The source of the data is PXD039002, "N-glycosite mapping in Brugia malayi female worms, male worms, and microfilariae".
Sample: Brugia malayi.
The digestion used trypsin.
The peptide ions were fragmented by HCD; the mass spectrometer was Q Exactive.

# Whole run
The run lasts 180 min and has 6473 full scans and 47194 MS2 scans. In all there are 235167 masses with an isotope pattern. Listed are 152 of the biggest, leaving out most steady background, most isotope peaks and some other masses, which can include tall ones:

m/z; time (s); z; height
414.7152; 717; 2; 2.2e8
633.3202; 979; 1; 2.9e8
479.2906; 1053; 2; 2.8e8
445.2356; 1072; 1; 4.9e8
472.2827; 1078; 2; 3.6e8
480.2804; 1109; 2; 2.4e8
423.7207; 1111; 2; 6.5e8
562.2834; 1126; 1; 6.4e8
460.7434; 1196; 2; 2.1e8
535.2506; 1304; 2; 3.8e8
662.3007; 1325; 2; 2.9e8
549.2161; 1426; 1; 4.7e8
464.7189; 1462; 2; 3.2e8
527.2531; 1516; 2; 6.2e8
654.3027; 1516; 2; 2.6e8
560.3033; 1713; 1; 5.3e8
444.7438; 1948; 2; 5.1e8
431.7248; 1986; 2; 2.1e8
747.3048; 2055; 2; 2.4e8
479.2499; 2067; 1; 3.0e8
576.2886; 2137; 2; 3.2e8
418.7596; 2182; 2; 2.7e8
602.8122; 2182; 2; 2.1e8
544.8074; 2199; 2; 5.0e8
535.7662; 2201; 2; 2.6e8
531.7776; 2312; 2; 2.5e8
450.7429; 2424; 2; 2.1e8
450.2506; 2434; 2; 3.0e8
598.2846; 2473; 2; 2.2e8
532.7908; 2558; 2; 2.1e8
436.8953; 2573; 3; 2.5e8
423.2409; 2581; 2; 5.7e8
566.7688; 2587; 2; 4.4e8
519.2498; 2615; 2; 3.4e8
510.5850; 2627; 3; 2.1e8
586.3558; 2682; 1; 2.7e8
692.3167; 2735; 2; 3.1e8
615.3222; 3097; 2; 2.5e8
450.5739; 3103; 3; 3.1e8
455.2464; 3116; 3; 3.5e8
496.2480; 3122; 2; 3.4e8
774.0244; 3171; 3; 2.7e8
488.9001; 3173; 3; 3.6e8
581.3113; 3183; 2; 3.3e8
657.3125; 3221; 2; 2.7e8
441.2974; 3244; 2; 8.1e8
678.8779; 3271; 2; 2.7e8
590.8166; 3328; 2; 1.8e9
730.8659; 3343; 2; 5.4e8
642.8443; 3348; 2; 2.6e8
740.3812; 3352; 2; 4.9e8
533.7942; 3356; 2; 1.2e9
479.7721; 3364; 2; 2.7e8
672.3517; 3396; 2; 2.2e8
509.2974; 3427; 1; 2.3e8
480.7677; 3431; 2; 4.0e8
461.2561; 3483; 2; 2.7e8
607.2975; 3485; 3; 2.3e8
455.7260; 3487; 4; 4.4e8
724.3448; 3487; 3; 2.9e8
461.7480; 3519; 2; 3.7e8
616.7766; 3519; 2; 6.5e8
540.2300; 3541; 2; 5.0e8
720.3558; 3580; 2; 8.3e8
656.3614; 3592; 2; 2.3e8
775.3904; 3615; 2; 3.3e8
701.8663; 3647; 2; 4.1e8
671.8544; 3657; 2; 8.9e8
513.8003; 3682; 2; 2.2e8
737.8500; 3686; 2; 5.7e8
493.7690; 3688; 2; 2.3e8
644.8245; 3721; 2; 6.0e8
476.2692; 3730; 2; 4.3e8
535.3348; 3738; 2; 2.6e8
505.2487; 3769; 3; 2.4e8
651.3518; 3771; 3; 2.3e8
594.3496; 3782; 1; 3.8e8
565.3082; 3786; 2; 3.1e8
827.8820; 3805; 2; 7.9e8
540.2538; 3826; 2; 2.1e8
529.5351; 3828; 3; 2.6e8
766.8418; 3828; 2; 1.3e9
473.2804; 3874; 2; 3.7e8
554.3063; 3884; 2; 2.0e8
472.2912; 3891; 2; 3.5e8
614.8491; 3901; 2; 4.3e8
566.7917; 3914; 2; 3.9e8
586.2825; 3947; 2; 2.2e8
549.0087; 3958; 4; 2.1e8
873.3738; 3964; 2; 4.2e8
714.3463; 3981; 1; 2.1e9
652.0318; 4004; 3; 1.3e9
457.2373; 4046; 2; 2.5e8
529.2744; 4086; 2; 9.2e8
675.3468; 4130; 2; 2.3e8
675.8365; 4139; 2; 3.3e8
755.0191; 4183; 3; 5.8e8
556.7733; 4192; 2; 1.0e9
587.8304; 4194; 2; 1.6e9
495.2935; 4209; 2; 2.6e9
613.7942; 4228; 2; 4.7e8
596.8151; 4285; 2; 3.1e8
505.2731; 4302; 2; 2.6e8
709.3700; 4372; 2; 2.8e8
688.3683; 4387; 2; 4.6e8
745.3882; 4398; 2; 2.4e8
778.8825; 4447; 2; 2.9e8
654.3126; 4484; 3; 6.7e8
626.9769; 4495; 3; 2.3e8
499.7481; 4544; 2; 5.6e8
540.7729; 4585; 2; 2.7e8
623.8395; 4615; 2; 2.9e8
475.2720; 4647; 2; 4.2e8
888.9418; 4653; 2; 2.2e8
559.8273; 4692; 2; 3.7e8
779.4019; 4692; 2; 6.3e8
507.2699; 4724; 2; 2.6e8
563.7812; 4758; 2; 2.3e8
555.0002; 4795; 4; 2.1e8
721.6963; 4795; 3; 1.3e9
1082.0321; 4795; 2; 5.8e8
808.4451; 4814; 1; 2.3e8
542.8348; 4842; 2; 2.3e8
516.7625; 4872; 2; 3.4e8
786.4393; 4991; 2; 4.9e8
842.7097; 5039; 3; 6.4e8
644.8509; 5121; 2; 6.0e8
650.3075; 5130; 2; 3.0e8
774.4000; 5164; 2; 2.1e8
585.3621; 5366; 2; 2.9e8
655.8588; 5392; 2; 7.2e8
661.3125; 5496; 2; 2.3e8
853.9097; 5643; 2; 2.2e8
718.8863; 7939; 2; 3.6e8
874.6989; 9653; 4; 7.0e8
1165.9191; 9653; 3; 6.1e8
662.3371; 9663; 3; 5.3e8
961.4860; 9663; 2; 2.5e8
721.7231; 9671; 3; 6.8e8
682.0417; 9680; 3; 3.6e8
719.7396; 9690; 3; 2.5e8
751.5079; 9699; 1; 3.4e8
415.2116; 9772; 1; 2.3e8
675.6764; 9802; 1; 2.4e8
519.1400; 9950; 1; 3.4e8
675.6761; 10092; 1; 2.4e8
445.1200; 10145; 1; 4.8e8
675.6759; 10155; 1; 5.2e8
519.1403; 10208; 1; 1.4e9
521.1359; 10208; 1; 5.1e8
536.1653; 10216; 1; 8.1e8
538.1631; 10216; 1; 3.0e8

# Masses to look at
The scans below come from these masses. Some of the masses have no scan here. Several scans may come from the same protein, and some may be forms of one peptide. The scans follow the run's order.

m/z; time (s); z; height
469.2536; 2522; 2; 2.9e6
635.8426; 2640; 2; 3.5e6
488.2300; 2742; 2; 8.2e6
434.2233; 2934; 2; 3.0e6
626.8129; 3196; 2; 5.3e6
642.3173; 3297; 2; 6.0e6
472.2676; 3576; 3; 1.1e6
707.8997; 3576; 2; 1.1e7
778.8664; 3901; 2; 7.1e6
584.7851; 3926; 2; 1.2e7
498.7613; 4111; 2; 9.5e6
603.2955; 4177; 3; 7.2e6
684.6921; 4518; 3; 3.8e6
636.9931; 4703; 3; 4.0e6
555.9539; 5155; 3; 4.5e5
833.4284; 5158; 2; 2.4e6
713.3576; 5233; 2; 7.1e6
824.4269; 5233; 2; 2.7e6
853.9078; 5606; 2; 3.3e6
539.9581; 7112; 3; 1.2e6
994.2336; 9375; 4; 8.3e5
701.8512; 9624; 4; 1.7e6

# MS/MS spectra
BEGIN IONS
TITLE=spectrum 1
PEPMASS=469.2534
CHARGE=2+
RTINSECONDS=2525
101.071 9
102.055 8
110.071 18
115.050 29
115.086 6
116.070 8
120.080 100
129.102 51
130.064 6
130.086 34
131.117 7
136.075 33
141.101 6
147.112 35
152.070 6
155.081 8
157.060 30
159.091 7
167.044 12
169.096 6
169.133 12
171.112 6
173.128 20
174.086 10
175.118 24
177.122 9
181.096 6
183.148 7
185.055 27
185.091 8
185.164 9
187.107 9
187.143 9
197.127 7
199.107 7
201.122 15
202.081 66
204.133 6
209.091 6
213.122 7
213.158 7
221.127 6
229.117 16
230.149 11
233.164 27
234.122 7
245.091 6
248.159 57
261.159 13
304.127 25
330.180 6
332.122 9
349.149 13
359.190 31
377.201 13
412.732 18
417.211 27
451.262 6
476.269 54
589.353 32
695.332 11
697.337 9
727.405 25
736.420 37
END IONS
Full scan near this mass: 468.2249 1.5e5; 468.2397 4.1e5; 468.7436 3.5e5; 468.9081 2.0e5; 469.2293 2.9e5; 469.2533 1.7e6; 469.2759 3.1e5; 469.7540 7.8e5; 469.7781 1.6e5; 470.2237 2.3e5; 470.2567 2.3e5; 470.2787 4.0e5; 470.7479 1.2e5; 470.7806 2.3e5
Hits:
  SNFIVETK (near certain)
Matched peaks:
102.055: E immonium
120.080: F immonium
129.102: y1-H2O
130.086: y1-NH3
147.112: y1
174.086: a2
185.055: b2-NH3
185.164: int IV-CO
201.122: int VE-CO
202.081: b2
213.158: int IV
229.117: int VE
230.149: y2-H2O
233.164: int FI-CO
248.159: y2
261.159: int FI
332.122: b3-NH3
349.149: b3
359.190: y3-H2O
377.201: y3
476.269: y4
589.353: y5
736.420: y6

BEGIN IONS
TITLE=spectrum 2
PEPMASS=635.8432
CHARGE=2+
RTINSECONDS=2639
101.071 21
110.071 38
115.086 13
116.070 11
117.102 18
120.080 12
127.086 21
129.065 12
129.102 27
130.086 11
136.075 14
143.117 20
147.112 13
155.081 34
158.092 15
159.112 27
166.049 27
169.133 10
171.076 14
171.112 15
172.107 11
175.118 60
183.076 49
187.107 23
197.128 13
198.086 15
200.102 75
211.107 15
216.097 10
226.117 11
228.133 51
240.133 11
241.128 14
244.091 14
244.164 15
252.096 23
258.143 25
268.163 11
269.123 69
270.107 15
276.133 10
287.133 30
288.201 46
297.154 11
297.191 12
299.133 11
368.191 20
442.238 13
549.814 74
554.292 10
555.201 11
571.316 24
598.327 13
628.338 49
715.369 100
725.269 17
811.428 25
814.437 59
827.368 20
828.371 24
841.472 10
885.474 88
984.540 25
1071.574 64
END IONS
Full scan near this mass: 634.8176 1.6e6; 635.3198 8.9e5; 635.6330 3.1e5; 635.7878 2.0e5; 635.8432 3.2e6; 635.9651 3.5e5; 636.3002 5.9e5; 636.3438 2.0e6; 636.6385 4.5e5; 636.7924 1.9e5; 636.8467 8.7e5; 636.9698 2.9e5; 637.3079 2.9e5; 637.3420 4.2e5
Hits:
  AQSVAVSGPGLER (near certain)
Matched peaks:
101.071: Q immonium
127.086: int GP-CO
143.117: int VA-CO
155.081: int GP
158.092: y1-NH3
159.112: int SV-CO
171.112: int VA
172.107: a2
175.118: y1
183.076: b2-NH3
187.107: int SV
198.086: int QS-H2O
200.102: b2
216.097: int QS
240.133: int SVA-H2O
258.143: int SVA
268.163: int PGL
269.123: b3-H2O
270.107: b3-NH3
287.133: b3
299.133: int SGPG
368.191: b4-H2O
554.292: y5-NH3
571.316: y5
628.338: y6
715.369: y7
814.437: y8
885.474: y9
984.540: y10
1071.574: y11

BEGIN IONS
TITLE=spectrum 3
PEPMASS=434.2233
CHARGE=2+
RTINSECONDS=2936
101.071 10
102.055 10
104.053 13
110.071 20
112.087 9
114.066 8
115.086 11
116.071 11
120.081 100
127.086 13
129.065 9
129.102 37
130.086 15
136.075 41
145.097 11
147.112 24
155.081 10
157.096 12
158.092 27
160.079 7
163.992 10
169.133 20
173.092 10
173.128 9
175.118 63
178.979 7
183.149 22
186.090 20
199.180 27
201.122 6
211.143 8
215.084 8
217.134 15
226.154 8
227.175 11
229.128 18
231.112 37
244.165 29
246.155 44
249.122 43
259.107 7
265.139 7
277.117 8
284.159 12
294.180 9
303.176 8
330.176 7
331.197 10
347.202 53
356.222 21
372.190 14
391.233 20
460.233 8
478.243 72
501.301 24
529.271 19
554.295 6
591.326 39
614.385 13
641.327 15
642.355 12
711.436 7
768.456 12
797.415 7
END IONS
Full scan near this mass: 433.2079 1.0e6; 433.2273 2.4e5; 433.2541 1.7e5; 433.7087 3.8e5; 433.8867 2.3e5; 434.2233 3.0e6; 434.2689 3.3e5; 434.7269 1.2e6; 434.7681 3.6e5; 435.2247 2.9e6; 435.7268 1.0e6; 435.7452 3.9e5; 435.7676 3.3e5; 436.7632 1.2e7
Hits:
  EFLMTAR (very likely)
Matched peaks:
102.055: a1
104.053: M immonium
112.087: R-NH3 immonium
120.081: F immonium
145.097: int TA-CO
155.081: int TA-H2O
158.092: y1-NH3
173.092: int TA
175.118: y1
229.128: y2-NH3
231.112: y4-NH3++
246.155: y2
249.122: a2
259.107: b2-H2O
277.117: b2
330.176: y3-NH3
347.202: y3
372.190: b3-H2O
460.233: y4-H2O
478.243: y4
591.326: y5
Likely also present: VGPLGLSPK (2+, m/z 434.27): y1 147.112, b2 157.096, y2 244.165, y3 331.197, y5 501.301, y6 614.385, y7 711.436, y8 768.456

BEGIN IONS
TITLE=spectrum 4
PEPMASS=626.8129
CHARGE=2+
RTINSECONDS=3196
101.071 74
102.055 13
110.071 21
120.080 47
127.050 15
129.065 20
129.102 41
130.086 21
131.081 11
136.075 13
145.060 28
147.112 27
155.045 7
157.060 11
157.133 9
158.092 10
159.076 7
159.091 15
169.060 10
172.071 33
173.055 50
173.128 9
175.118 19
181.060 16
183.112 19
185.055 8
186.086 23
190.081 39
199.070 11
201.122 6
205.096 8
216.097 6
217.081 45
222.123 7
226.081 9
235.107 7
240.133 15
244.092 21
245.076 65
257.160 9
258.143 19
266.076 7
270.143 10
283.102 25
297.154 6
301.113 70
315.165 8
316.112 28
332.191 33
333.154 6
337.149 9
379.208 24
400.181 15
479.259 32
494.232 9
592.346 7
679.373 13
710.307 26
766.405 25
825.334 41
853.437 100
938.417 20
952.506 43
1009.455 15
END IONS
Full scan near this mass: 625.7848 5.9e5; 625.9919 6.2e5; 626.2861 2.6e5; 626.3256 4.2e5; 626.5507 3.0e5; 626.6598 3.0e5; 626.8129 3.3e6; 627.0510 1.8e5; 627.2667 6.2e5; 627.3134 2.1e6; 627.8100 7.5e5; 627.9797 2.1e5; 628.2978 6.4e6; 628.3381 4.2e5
Hits:
  DGQVSSSLFGQK (near certain)
Matched peaks:
101.071: Q immonium
120.080: F immonium
129.102: y1-H2O
130.086: y1-NH3
145.060: a2
147.112: y1
155.045: b2-H2O
158.092: int GQ-CO
173.055: b2
173.128: int SL-CO
183.112: int SL-H2O
186.086: int GQ
201.122: int SL
205.096: int FG
257.160: y2-H2O
258.143: y2-NH3
283.102: b3-H2O
301.113: b3
315.165: y3-NH3
332.191: y3
333.154: int FGQ
400.181: b4
479.259: y4
592.346: y5
679.373: y6
766.405: y7
853.437: y8
952.506: y9
Likely also present: DEALDSEDFGR (2+, m/z 627.27): y1 175.118, b2 245.076, b3 316.112, y3 379.208, y4 494.232, y6 710.307, y7 825.334, y8 938.417, y9 1009.455

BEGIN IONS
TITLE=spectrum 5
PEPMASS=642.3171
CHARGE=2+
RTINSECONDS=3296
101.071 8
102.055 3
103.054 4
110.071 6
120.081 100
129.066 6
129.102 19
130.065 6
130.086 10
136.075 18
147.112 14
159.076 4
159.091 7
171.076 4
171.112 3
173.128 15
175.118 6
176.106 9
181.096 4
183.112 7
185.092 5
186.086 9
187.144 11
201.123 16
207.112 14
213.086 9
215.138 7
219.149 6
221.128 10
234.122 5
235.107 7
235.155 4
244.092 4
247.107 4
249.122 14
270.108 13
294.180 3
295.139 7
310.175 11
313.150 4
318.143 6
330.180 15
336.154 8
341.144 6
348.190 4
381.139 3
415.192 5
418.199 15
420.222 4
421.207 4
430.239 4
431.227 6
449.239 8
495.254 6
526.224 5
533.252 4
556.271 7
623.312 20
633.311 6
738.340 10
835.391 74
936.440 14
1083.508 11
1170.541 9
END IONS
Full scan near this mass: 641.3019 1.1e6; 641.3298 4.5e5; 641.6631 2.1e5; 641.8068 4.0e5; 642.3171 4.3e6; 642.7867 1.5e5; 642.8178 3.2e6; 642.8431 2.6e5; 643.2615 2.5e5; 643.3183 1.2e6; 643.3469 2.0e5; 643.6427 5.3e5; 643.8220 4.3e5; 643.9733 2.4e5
Hits:
  ISFTPDGAGQYK (near certain)
Matched peaks:
101.071: Q immonium
120.081: F immonium
129.066: int GA
129.102: y1-H2O
130.086: y1-NH3
136.075: Y immonium
147.112: y1
173.128: a2
183.112: b2-H2O
185.092: int PD-CO
186.086: int GQ
201.123: b2
207.112: int SF-CO
213.086: int PD
221.128: int FT-CO
235.107: int SF
244.092: int DGA
249.122: int FT
270.108: int PDG
310.175: y2
318.143: int SFT-H2O
330.180: b3-H2O
336.154: int SFT
341.144: int PDGA
348.190: b3
418.199: y8++
420.222: y3-H2O
421.207: y3-NH3
431.227: b4-H2O
449.239: b4
495.254: y4
526.224: int PDGAGQ
533.252: y10-H2O++
623.312: y6
633.311: precursor-H2O++
738.340: y7
835.391: y8
936.440: y9
1083.508: y10
1170.541: y11

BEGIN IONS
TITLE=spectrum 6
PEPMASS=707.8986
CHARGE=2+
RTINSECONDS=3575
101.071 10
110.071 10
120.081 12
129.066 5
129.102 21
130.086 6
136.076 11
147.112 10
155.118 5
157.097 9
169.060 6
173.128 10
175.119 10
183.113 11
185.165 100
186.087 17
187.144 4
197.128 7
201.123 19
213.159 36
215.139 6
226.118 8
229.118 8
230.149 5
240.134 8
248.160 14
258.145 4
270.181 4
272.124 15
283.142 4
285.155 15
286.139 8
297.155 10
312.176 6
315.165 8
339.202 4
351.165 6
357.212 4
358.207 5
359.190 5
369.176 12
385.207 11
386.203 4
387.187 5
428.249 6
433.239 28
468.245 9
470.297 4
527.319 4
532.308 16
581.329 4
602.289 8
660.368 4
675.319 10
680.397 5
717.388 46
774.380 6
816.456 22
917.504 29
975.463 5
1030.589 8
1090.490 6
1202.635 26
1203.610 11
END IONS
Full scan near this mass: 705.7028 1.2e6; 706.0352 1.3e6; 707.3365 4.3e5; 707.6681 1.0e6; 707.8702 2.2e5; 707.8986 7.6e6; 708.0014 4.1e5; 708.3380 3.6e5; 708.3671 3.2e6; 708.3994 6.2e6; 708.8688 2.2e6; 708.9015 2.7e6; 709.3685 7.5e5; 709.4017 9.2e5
Hits:
  LVGDLTVGQVGQTK (near certain)
Matched peaks:
101.071: Q immonium
129.102: y1-H2O
130.086: y1-NH3
147.112: y1
157.097: int VG
173.128: int TV-CO
183.113: int TV-H2O
185.165: a2
186.087: int GQ
187.144: int LT-CO
197.128: int LT-H2O
201.123: int TV
213.159: b2
215.139: int LT
229.118: int DL
230.149: y2-H2O
240.134: int TVG-H2O
248.160: y2
258.145: int TVG
270.181: b3
272.124: int VGD
285.155: int VGQ
286.139: int GDL
357.212: a4
358.207: y3-H2O
359.190: y3-NH3
385.207: b4
386.203: int TVGQ
387.187: int GDLT
433.239: y4
532.308: y5
581.329: b6-H2O
660.368: y6
680.397: b7-H2O
717.388: y7
816.456: y8
917.504: y9
1030.589: y10
1202.635: y12

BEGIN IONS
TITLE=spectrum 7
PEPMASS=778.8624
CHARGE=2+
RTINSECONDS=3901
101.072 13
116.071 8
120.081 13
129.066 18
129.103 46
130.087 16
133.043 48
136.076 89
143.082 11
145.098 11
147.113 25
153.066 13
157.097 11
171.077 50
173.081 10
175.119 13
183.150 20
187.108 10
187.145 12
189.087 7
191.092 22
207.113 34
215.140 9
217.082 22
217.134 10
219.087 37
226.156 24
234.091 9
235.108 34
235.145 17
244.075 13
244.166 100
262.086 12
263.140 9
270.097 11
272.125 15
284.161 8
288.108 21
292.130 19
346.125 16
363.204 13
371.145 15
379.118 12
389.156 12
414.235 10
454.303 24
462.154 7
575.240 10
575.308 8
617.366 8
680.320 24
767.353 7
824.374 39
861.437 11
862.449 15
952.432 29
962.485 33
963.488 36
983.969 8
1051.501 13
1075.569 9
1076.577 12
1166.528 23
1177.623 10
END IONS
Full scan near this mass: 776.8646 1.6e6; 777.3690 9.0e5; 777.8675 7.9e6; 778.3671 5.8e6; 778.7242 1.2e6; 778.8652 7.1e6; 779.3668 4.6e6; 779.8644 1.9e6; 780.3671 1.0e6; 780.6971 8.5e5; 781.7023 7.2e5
Hits:
  YAGVDVQGSPFTC(+57.02)R (near certain)
Matched peaks:
101.072: Q immonium
120.081: F immonium
133.043: C(cam) immonium
136.076: Y immonium
175.119: y1
207.113: a2
235.108: b2
272.125: int GVD
292.130: b3
680.320: y5
767.353: y6
824.374: y7
952.432: y8
1051.501: y9
1166.528: y10

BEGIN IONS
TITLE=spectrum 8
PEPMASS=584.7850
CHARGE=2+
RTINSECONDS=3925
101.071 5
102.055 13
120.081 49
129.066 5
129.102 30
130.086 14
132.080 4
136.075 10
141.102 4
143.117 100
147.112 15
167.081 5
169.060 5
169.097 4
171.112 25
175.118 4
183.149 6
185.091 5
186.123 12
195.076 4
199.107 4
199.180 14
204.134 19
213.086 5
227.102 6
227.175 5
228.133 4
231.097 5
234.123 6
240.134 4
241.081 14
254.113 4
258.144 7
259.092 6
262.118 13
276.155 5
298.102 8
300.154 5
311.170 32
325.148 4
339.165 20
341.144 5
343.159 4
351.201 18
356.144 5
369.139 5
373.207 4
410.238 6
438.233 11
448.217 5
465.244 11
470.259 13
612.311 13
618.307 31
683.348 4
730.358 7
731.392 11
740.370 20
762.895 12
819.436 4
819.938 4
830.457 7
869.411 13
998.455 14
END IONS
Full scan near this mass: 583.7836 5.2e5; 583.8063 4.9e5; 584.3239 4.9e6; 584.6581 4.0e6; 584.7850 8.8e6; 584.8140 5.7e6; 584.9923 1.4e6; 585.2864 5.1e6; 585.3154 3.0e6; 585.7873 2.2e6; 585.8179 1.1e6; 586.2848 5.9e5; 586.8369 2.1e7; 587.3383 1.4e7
Hits:
  GIEEGAFNFGK (near certain)
Matched peaks:
101.071: int GA-CO
102.055: E immonium
120.081: F immonium
129.066: int GA
129.102: y1-H2O
130.086: y1-NH3
143.117: a2
147.112: y1
171.112: b2
186.123: y2-H2O
204.134: y2
231.097: int EE-CO
234.123: int FN-CO
241.081: int EE-H2O
259.092: int EE
262.118: int FN
300.154: b3
351.201: y3
448.217: y4-NH3
465.244: y4
612.311: y5
683.348: y6
740.370: y7
869.411: y8
998.455: y9

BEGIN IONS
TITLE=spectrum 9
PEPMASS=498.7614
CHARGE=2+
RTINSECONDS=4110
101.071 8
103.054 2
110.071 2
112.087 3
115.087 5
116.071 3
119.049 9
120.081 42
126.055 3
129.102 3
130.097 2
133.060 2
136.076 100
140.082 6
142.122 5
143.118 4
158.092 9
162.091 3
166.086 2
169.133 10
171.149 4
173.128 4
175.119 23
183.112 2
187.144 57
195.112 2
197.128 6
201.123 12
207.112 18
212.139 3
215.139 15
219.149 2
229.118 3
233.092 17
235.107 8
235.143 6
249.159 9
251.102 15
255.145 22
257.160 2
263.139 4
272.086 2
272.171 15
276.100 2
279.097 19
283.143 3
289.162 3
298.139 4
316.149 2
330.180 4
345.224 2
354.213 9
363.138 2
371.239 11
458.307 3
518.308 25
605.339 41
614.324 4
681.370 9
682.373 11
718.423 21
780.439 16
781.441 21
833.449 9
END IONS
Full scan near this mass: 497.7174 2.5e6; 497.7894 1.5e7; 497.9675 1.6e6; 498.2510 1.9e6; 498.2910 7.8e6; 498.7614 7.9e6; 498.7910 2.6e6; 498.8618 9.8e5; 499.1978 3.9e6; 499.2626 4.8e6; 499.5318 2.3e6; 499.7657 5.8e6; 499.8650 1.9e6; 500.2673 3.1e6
Hits:
  YDISFVPR (near certain)
Matched peaks:
112.087: R-NH3 immonium
120.081: F immonium
136.076: Y immonium
158.092: y1-NH3
169.133: int VP-CO
173.128: int IS-CO
175.119: y1
183.112: int IS-H2O
197.128: int VP
201.123: int IS
207.112: int SF-CO
229.118: int DI
235.107: int SF
251.102: a2
255.145: y2-NH3
272.171: y2
279.097: b2
298.139: int DIS-H2O
316.149: int DIS
354.213: y3-NH3
371.239: y3
518.308: y4
605.339: y5
718.423: y6
833.449: y7

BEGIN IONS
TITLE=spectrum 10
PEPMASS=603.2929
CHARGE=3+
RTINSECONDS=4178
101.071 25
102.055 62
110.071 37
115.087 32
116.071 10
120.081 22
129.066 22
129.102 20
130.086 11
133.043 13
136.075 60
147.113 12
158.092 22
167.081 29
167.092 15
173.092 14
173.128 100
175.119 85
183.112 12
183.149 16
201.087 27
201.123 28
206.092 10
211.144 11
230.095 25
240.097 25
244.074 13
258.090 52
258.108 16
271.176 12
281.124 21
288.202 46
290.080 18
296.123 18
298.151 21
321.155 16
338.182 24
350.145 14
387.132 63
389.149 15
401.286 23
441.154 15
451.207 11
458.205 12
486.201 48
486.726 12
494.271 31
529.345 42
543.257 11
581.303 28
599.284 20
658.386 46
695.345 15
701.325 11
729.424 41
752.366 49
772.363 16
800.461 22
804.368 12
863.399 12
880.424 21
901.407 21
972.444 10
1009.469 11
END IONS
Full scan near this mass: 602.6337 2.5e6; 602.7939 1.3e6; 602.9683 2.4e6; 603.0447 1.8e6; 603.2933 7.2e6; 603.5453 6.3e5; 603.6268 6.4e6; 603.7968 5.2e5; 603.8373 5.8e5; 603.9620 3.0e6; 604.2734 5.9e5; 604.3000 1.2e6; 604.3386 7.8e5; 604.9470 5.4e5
Hits:
  SLPC(+57.02)EVLEQGNSGVYR (near certain)
Matched peaks:
101.071: Q immonium
102.055: E immonium
133.043: C(cam) immonium
136.075: Y immonium
158.092: y1-NH3
173.128: a2
175.119: y1
183.112: b2-H2O
201.123: b2
321.155: y2-NH3
338.182: y2
387.132: int PC(+57.02)E
389.149: int C(+57.02)EV
458.205: b4
486.201: int PC(+57.02)EV
494.271: y4
581.303: y5
599.284: int PC(+57.02)EVL
695.345: y6
752.366: y7
863.399: y8-NH3
880.424: y8
1009.469: y9

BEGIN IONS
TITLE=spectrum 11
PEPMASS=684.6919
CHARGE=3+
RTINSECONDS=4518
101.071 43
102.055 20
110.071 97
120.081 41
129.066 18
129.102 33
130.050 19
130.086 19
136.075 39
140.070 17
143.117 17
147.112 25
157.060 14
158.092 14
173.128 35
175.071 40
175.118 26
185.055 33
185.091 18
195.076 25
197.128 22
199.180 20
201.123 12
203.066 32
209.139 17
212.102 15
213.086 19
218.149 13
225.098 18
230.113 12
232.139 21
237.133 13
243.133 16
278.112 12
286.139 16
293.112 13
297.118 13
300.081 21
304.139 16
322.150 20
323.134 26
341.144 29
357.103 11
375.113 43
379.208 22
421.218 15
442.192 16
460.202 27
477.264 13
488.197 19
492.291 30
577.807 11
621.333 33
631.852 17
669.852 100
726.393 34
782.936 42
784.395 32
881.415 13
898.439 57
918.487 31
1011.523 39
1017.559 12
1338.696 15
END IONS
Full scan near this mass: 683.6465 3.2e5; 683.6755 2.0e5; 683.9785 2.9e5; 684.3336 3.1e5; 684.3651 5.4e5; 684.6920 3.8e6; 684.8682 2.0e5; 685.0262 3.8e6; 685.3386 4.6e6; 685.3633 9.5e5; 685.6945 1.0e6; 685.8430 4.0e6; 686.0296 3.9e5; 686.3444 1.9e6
Hits:
  DSDGIIIPSHVAQLETGTAK (near certain)
Matched peaks:
101.071: Q immonium
102.055: E immonium
110.071: H immonium
129.102: y1-H2O
130.086: y1-NH3
147.112: y1
175.071: a2
185.055: b2-H2O
185.091: int PS
201.123: y2-NH3
203.066: b2
209.139: int HV-CO
212.102: int GTA-H2O
218.149: y2
225.098: int SH
230.113: int GTA
237.133: int HV
243.133: int LE
286.139: int DGI
300.081: b3-H2O
304.139: int PSH-H2O
322.150: int PSH
357.103: b4-H2O
375.113: b4
421.218: int PSHV
460.202: a5
477.264: y5
488.197: b5
577.807: y11++
669.852: y13++
726.393: y14++
782.936: y15++
918.487: y9
1017.559: y10
1338.696: y13

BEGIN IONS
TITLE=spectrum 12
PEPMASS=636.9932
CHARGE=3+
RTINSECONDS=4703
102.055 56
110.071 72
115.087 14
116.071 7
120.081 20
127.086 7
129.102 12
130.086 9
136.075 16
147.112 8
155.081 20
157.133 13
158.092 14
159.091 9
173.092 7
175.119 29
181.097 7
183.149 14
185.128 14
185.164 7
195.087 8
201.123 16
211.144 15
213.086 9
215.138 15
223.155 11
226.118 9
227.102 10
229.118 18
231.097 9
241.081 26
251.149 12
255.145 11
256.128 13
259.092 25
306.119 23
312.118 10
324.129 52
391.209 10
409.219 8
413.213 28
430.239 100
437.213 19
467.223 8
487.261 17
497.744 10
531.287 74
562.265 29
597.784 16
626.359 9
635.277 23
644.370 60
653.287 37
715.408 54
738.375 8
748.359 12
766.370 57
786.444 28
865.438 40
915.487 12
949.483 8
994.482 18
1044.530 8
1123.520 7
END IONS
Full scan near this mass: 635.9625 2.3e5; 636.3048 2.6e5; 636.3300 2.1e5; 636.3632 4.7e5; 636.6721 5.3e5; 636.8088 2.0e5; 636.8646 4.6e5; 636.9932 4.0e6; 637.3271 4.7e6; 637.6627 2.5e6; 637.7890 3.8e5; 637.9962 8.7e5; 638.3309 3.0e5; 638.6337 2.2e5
Hits:
  EGHITDIVEEAALTPGTR (near certain)
Matched peaks:
102.055: a1
110.071: H immonium
127.086: int PG-CO
155.081: int PG
157.133: int AL-CO
158.092: y1-NH3
175.119: y1
185.128: int AL
195.087: int GH
201.123: int DI-CO
215.138: int IT
223.155: int HI-CO
229.118: int DI
231.097: int EE-CO
241.081: int EE-H2O
251.149: int HI
256.128: int TPG
259.092: int EE
306.119: b3-H2O
324.129: b3
409.219: a4
413.213: y4-NH3
430.239: y4
437.213: b4
467.223: int HITD
497.744: b9++
531.287: y5
562.265: b10++
597.784: b11++
626.359: y6-H2O
635.277: b6-H2O
644.370: y6
653.287: b6
715.408: y7
738.375: a7
748.359: b7-H2O
766.370: b7
786.444: y8
865.438: b8
915.487: y9
994.482: b9
1044.530: y10
1123.520: b10

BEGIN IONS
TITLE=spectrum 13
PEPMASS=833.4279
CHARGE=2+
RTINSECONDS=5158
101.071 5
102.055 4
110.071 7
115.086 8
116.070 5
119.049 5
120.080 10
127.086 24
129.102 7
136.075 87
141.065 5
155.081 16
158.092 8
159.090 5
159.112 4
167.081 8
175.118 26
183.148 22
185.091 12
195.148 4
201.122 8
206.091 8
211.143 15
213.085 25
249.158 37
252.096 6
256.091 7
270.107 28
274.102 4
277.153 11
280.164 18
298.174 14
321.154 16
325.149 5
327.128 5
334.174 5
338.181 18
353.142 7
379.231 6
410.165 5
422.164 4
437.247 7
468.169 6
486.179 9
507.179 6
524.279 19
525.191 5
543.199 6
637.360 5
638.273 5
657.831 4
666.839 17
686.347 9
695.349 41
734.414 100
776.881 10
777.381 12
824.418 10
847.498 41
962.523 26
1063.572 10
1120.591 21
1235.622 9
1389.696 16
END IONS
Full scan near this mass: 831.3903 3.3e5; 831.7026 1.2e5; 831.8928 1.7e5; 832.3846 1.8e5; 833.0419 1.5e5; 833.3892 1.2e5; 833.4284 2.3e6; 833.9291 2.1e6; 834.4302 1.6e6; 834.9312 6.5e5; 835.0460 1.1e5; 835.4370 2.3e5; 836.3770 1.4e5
Hits:
  IYGPDGTDLPISVYR (near certain)
Matched peaks:
127.086: int GP-CO
136.075: Y immonium
155.081: int GP
158.092: y1-NH3
175.118: y1
183.148: int LP-CO
185.091: int PD-CO
201.122: int IS
211.143: int LP
213.085: int PD
249.158: a2
256.091: int DGT-H2O
270.107: int GPD
274.102: int DGT
277.153: b2
280.164: int PIS-H2O
298.174: int PIS
321.154: y2-NH3
327.128: int GPDG
334.174: b3
338.181: y2
437.247: y3
486.179: int PDGTD
524.279: y4
637.360: y5
657.831: y12-H2O++
666.839: y12++
686.347: y13-H2O++
695.349: y13++
734.414: y6
776.881: y14++
777.381: y14++ isotope
824.418: precursor-H2O++
847.498: y7
962.523: y8
1063.572: y9
1120.591: y10
1235.622: y11
1389.696: y13

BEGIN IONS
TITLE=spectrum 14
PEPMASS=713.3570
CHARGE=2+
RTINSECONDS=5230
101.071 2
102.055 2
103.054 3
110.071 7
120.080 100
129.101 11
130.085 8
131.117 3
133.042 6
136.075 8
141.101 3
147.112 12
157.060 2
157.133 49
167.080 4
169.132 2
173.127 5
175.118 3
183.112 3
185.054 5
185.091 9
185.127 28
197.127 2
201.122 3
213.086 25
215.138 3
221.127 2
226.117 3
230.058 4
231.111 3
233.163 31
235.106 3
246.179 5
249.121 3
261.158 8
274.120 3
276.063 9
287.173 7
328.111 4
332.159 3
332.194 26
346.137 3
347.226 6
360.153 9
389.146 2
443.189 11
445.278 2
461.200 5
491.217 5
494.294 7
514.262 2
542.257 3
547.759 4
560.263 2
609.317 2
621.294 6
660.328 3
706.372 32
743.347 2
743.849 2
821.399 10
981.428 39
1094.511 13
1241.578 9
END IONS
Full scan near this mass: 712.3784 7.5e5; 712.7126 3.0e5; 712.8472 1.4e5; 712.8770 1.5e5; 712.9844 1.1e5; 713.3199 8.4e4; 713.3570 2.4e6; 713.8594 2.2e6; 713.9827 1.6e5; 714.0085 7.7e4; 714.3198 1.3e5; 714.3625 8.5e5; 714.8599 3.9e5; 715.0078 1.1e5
Hits:
  AIFIC(+57.02)DPDFTVK (near certain)
Matched peaks:
120.080: F immonium
129.101: y1-H2O
130.085: y1-NH3
133.042: C(cam) immonium
147.112: y1
157.133: a2
173.127: int TV-CO
183.112: int TV-H2O
185.091: int DP-CO
185.127: b2
201.122: int TV
213.086: int DP
221.127: int FT-CO
231.111: int FT-H2O
233.163: int IF-CO
246.179: y2
249.121: int FT
261.158: int IF
274.120: int IC(+57.02)
276.063: int C(+57.02)D
328.111: int DPD
332.194: b3
347.226: y3
360.153: int PDF
389.146: int IC(+57.02)D
445.278: b4
461.200: int PDFT
491.217: y8++
494.294: y4
547.759: y9++
560.263: int PDFTV
609.317: y5
621.294: y10++
706.372: y6
821.399: y7
981.428: y8
1094.511: y9
1241.578: y10

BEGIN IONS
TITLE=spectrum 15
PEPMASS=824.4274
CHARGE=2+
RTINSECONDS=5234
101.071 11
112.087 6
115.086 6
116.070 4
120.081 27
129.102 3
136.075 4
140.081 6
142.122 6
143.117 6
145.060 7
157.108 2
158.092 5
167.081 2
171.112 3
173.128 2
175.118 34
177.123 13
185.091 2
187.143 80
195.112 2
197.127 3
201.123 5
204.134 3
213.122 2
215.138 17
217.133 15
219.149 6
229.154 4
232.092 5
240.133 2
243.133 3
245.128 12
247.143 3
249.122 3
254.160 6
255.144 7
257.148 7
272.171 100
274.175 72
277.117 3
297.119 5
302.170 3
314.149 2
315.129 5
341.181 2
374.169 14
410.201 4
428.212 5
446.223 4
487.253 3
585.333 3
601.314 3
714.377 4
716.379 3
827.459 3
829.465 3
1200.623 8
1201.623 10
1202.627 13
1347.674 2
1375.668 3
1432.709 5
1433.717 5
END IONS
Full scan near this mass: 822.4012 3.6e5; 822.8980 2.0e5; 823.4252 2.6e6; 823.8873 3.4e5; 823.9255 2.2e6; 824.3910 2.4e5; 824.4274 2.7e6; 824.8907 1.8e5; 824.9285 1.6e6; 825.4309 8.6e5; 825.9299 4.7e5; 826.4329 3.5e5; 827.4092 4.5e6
Hits:
  TISGSPFEIEVVDPR via the M+2 peak (near certain)
Matched peaks:
112.087: R-NH3 immonium
120.081: F immonium
145.060: int SG
157.108: y1-H2O
158.092: y1-NH3
167.081: int SP-H2O
173.128: int IS-CO
175.118: y1
185.091: int SP
187.143: a2
197.127: b2-H2O
201.123: int IS
215.138: b2
217.133: int PF-CO
232.092: int SGS
243.133: int EI
245.128: int PF
249.122: int FE-CO
254.160: y2-H2O
255.144: y2-NH3
272.171: y2
274.175: a3
277.117: int FE
302.170: b3
341.181: b4-H2O
374.169: int PFE
428.212: b5-H2O
446.223: b5
487.253: int PFEI
585.333: y5
714.377: y6
827.459: y7
1200.623: y10
1201.623: y10 isotope
1202.627: y10 2nd isotope

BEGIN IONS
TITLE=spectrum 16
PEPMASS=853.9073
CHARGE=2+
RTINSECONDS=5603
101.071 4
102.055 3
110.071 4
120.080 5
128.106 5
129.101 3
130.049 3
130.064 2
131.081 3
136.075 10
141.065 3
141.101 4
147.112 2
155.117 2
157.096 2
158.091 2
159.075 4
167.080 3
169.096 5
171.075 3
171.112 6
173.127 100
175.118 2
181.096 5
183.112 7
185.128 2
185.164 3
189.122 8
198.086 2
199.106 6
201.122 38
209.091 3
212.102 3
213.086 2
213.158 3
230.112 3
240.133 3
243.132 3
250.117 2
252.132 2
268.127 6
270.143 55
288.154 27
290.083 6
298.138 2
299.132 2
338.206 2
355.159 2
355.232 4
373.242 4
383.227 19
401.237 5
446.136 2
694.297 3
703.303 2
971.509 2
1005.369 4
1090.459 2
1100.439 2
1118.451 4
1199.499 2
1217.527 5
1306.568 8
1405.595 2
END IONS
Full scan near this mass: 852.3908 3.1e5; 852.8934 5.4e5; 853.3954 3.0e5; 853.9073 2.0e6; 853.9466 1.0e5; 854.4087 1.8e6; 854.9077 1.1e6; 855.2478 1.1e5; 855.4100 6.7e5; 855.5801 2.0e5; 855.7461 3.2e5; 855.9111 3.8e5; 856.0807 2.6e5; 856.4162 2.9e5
Hits: unknown

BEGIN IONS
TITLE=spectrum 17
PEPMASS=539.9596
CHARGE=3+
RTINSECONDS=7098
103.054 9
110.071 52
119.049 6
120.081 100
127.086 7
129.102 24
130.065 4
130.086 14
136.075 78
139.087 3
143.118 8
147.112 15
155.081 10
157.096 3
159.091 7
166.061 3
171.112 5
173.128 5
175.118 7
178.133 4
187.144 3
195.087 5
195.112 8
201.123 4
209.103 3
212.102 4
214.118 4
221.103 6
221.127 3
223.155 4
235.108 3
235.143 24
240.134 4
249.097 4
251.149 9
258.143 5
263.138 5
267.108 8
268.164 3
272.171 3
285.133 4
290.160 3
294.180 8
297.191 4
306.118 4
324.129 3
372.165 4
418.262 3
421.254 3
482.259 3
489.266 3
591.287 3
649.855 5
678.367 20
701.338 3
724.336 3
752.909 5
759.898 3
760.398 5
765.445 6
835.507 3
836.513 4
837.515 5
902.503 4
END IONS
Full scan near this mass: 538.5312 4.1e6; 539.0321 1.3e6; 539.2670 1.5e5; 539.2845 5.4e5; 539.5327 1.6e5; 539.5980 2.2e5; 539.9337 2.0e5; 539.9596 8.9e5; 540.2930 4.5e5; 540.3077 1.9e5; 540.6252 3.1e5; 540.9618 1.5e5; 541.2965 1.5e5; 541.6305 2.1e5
Hits:
  VYGPGIEHGILSTFK (near certain)
Matched peaks:
110.071: H immonium
120.081: F immonium
127.086: int GP-CO
129.102: y1-H2O
130.086: y1-NH3
136.075: Y immonium
143.118: int GI-CO
147.112: y1
155.081: int GP
171.112: int GI
173.128: int LS-CO
195.087: int HG
201.123: int LS
212.102: int GPG
235.143: a2
249.097: int EH-H2O
263.138: b2
267.108: int EH
268.164: int PGI
294.180: y2
306.118: int EHG-H2O
324.129: int EHG
421.254: int HGIL
482.259: y4
591.287: int PGIEHG
649.855: y12++
678.367: y13++
759.898: y14++
760.398: y14++ isotope
765.445: y7
902.503: y8

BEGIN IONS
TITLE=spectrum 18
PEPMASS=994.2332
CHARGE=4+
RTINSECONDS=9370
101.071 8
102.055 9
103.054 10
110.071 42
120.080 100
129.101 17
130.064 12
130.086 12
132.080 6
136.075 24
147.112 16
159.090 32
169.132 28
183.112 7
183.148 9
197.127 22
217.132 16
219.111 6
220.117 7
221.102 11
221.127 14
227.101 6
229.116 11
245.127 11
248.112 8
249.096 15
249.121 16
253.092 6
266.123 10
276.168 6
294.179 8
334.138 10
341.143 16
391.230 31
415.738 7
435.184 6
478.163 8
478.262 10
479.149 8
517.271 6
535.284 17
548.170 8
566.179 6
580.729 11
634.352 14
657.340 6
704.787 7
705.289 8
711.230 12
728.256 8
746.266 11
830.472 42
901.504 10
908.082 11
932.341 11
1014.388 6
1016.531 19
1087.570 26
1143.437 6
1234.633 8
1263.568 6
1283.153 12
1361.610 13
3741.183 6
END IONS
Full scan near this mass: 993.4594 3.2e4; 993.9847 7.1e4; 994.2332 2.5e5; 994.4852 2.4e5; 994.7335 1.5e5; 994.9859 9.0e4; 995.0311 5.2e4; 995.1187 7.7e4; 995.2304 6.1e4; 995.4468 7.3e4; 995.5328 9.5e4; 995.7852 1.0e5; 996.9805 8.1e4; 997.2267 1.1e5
Hits:
  QHDDSYWVEFTPENIGVHQIEITFADAPVVGSPFK via the M+1 peak (very likely)
Matched peaks:
101.071: a1
102.055: E immonium
110.071: H immonium
120.080: F immonium
129.101: y1-H2O
130.086: y1-NH3
136.075: Y immonium
147.112: y1
159.090: W immonium
169.132: int PV-CO
197.127: int PV
217.132: int PF-CO
219.111: int FA
221.127: int FT-CO
227.101: int PE
229.116: int VE
245.127: int PF
248.112: b2-H2O
249.096: b2-NH3
249.121: int FT
253.092: int HD
266.123: b2
276.168: y2-H2O
294.179: y2
334.138: int FAD
341.143: int PEN
391.230: y3
415.738: y8++
435.184: int TFAD
478.163: b4-H2O
478.262: y4
479.149: b4-NH3
517.271: y5-H2O
535.284: y5
566.179: b5-NH3
580.729: b9++
634.352: y6
704.787: b11++
705.289: b11++ isotope
728.256: b6-H2O
746.266: b6
830.472: y8
901.504: y9
932.341: b7
1014.388: b8-NH3
1016.531: y10
1087.570: y11
1143.437: b9-NH3
1234.633: y12
1283.153: y24++
1361.610: b23-NH3++

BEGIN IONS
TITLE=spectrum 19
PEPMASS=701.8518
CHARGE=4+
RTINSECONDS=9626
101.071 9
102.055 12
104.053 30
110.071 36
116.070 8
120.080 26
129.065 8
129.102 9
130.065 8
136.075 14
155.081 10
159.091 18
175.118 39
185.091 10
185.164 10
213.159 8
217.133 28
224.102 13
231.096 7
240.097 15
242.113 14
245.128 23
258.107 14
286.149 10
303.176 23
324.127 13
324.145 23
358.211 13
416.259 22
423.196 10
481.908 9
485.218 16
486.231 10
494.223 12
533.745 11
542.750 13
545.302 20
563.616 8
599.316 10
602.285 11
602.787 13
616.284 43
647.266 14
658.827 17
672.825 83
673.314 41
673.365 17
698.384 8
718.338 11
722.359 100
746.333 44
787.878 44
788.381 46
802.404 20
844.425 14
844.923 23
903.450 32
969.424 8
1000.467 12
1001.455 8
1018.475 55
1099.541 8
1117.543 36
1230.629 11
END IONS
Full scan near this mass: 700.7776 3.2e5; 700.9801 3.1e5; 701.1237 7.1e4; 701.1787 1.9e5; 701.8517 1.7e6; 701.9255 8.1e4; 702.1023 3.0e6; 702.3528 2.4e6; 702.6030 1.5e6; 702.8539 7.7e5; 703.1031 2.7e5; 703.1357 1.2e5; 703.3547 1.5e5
Hits:
  WHGEHVPGSPFLVMIVDTEQELQR (near certain)
Matched peaks:
101.071: Q immonium
102.055: E immonium
104.053: M immonium
110.071: H immonium
120.080: F immonium
155.081: int PG
159.091: W immonium
175.118: y1
185.091: int SP
185.164: int LV-CO
213.159: int LV
217.133: int PF-CO
224.102: int PGS-H2O
231.096: int TE
240.097: int EQ-H2O
242.113: int PGS
245.128: int PF
258.107: int EQ
286.149: y2-NH3
303.176: y2
324.127: int HGE
324.145: b2
358.211: int PFL
416.259: y3
423.196: int GEHV
481.908: b13+++
485.218: b9-H2O++
486.231: int PGSPF
494.223: b9++
533.745: b10-H2O++
542.750: b10++
545.302: y4
599.316: int PGSPFL
616.284: b11++
647.266: b5
672.825: b12++
673.365: y5
718.338: a6
722.359: b13++
746.333: b6
787.878: b14++
788.381: b14++ isotope
802.404: y6
844.425: b15++
844.923: b15++ isotope
903.450: y7
969.424: b9-H2O
1000.467: y8-H2O
1001.455: y8-NH3
1018.475: y8
1099.541: y9-H2O
1117.543: y9
1230.629: y10

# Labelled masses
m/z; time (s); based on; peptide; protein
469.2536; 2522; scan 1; SNFIVETK; bma-fln-2
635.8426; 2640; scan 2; AQSVAVSGPGLER; bma-fln-2
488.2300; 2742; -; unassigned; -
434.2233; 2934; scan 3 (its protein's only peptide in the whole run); EFLMTAR; bma-rpl-38 (rests on one peptide)
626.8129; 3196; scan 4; DGQVSSSLFGQK; bma-fln-2
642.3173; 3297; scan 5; ISFTPDGAGQYK; bma-fln-2
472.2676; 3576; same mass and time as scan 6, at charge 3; LVGDLTVGQVGQTK; bma-fln-2
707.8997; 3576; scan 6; LVGDLTVGQVGQTK; bma-fln-2
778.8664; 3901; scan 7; YAGVDVQGSPFTC(+57.02)R; bma-fln-2
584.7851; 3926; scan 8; GIEEGAFNFGK; bma-fln-2
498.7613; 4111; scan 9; YDISFVPR; bma-fln-2
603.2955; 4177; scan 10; SLPC(+57.02)EVLEQGNSGVYR; bma-fln-2
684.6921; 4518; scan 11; DSDGIIIPSHVAQLETGTAK; bma-fln-2
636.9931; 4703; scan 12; EGHITDIVEEAALTPGTR; bma-fln-2
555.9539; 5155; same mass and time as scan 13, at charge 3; IYGPDGTDLPISVYR; bma-fln-2
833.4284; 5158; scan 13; IYGPDGTDLPISVYR; bma-fln-2
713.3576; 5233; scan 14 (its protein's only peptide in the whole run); AIFIC(+57.02)DPDFTVK; Bm9263 (A0A0K0JYN6) (rests on one peptide)
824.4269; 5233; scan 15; TISGSPFEIEVVDPR via the M+2 peak; bma-fln-2
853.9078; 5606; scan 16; unassigned; -
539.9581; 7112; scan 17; VYGPGIEHGILSTFK; bma-fln-2
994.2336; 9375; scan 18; QHDDSYWVEFTPENIGVHQIEITFADAPVVGSPFK via the M+1 peak; bma-fln-2
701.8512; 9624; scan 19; WHGEHVPGSPFLVMIVDTEQELQR; bma-fln-2

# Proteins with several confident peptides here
- Scans 1, 2, 4, 5, 6, 7, 8, 9, 10, 11, 12, 13, 15, 17, 18 and 19: 16 peptides of BMA-FLN-2, isoform a (bma-fln-2, A0A0H5S7S3). These scans cover residues 141-168, 438-452, 1125-1142, 1217-1227, 1359-1378, 1548-1561, 1617-1624, 1652-1664, 1858-1871, 2263-2297, 2473-2487, 2655-2666, 2819-2841 and 2891-2914 of its 3006 residues.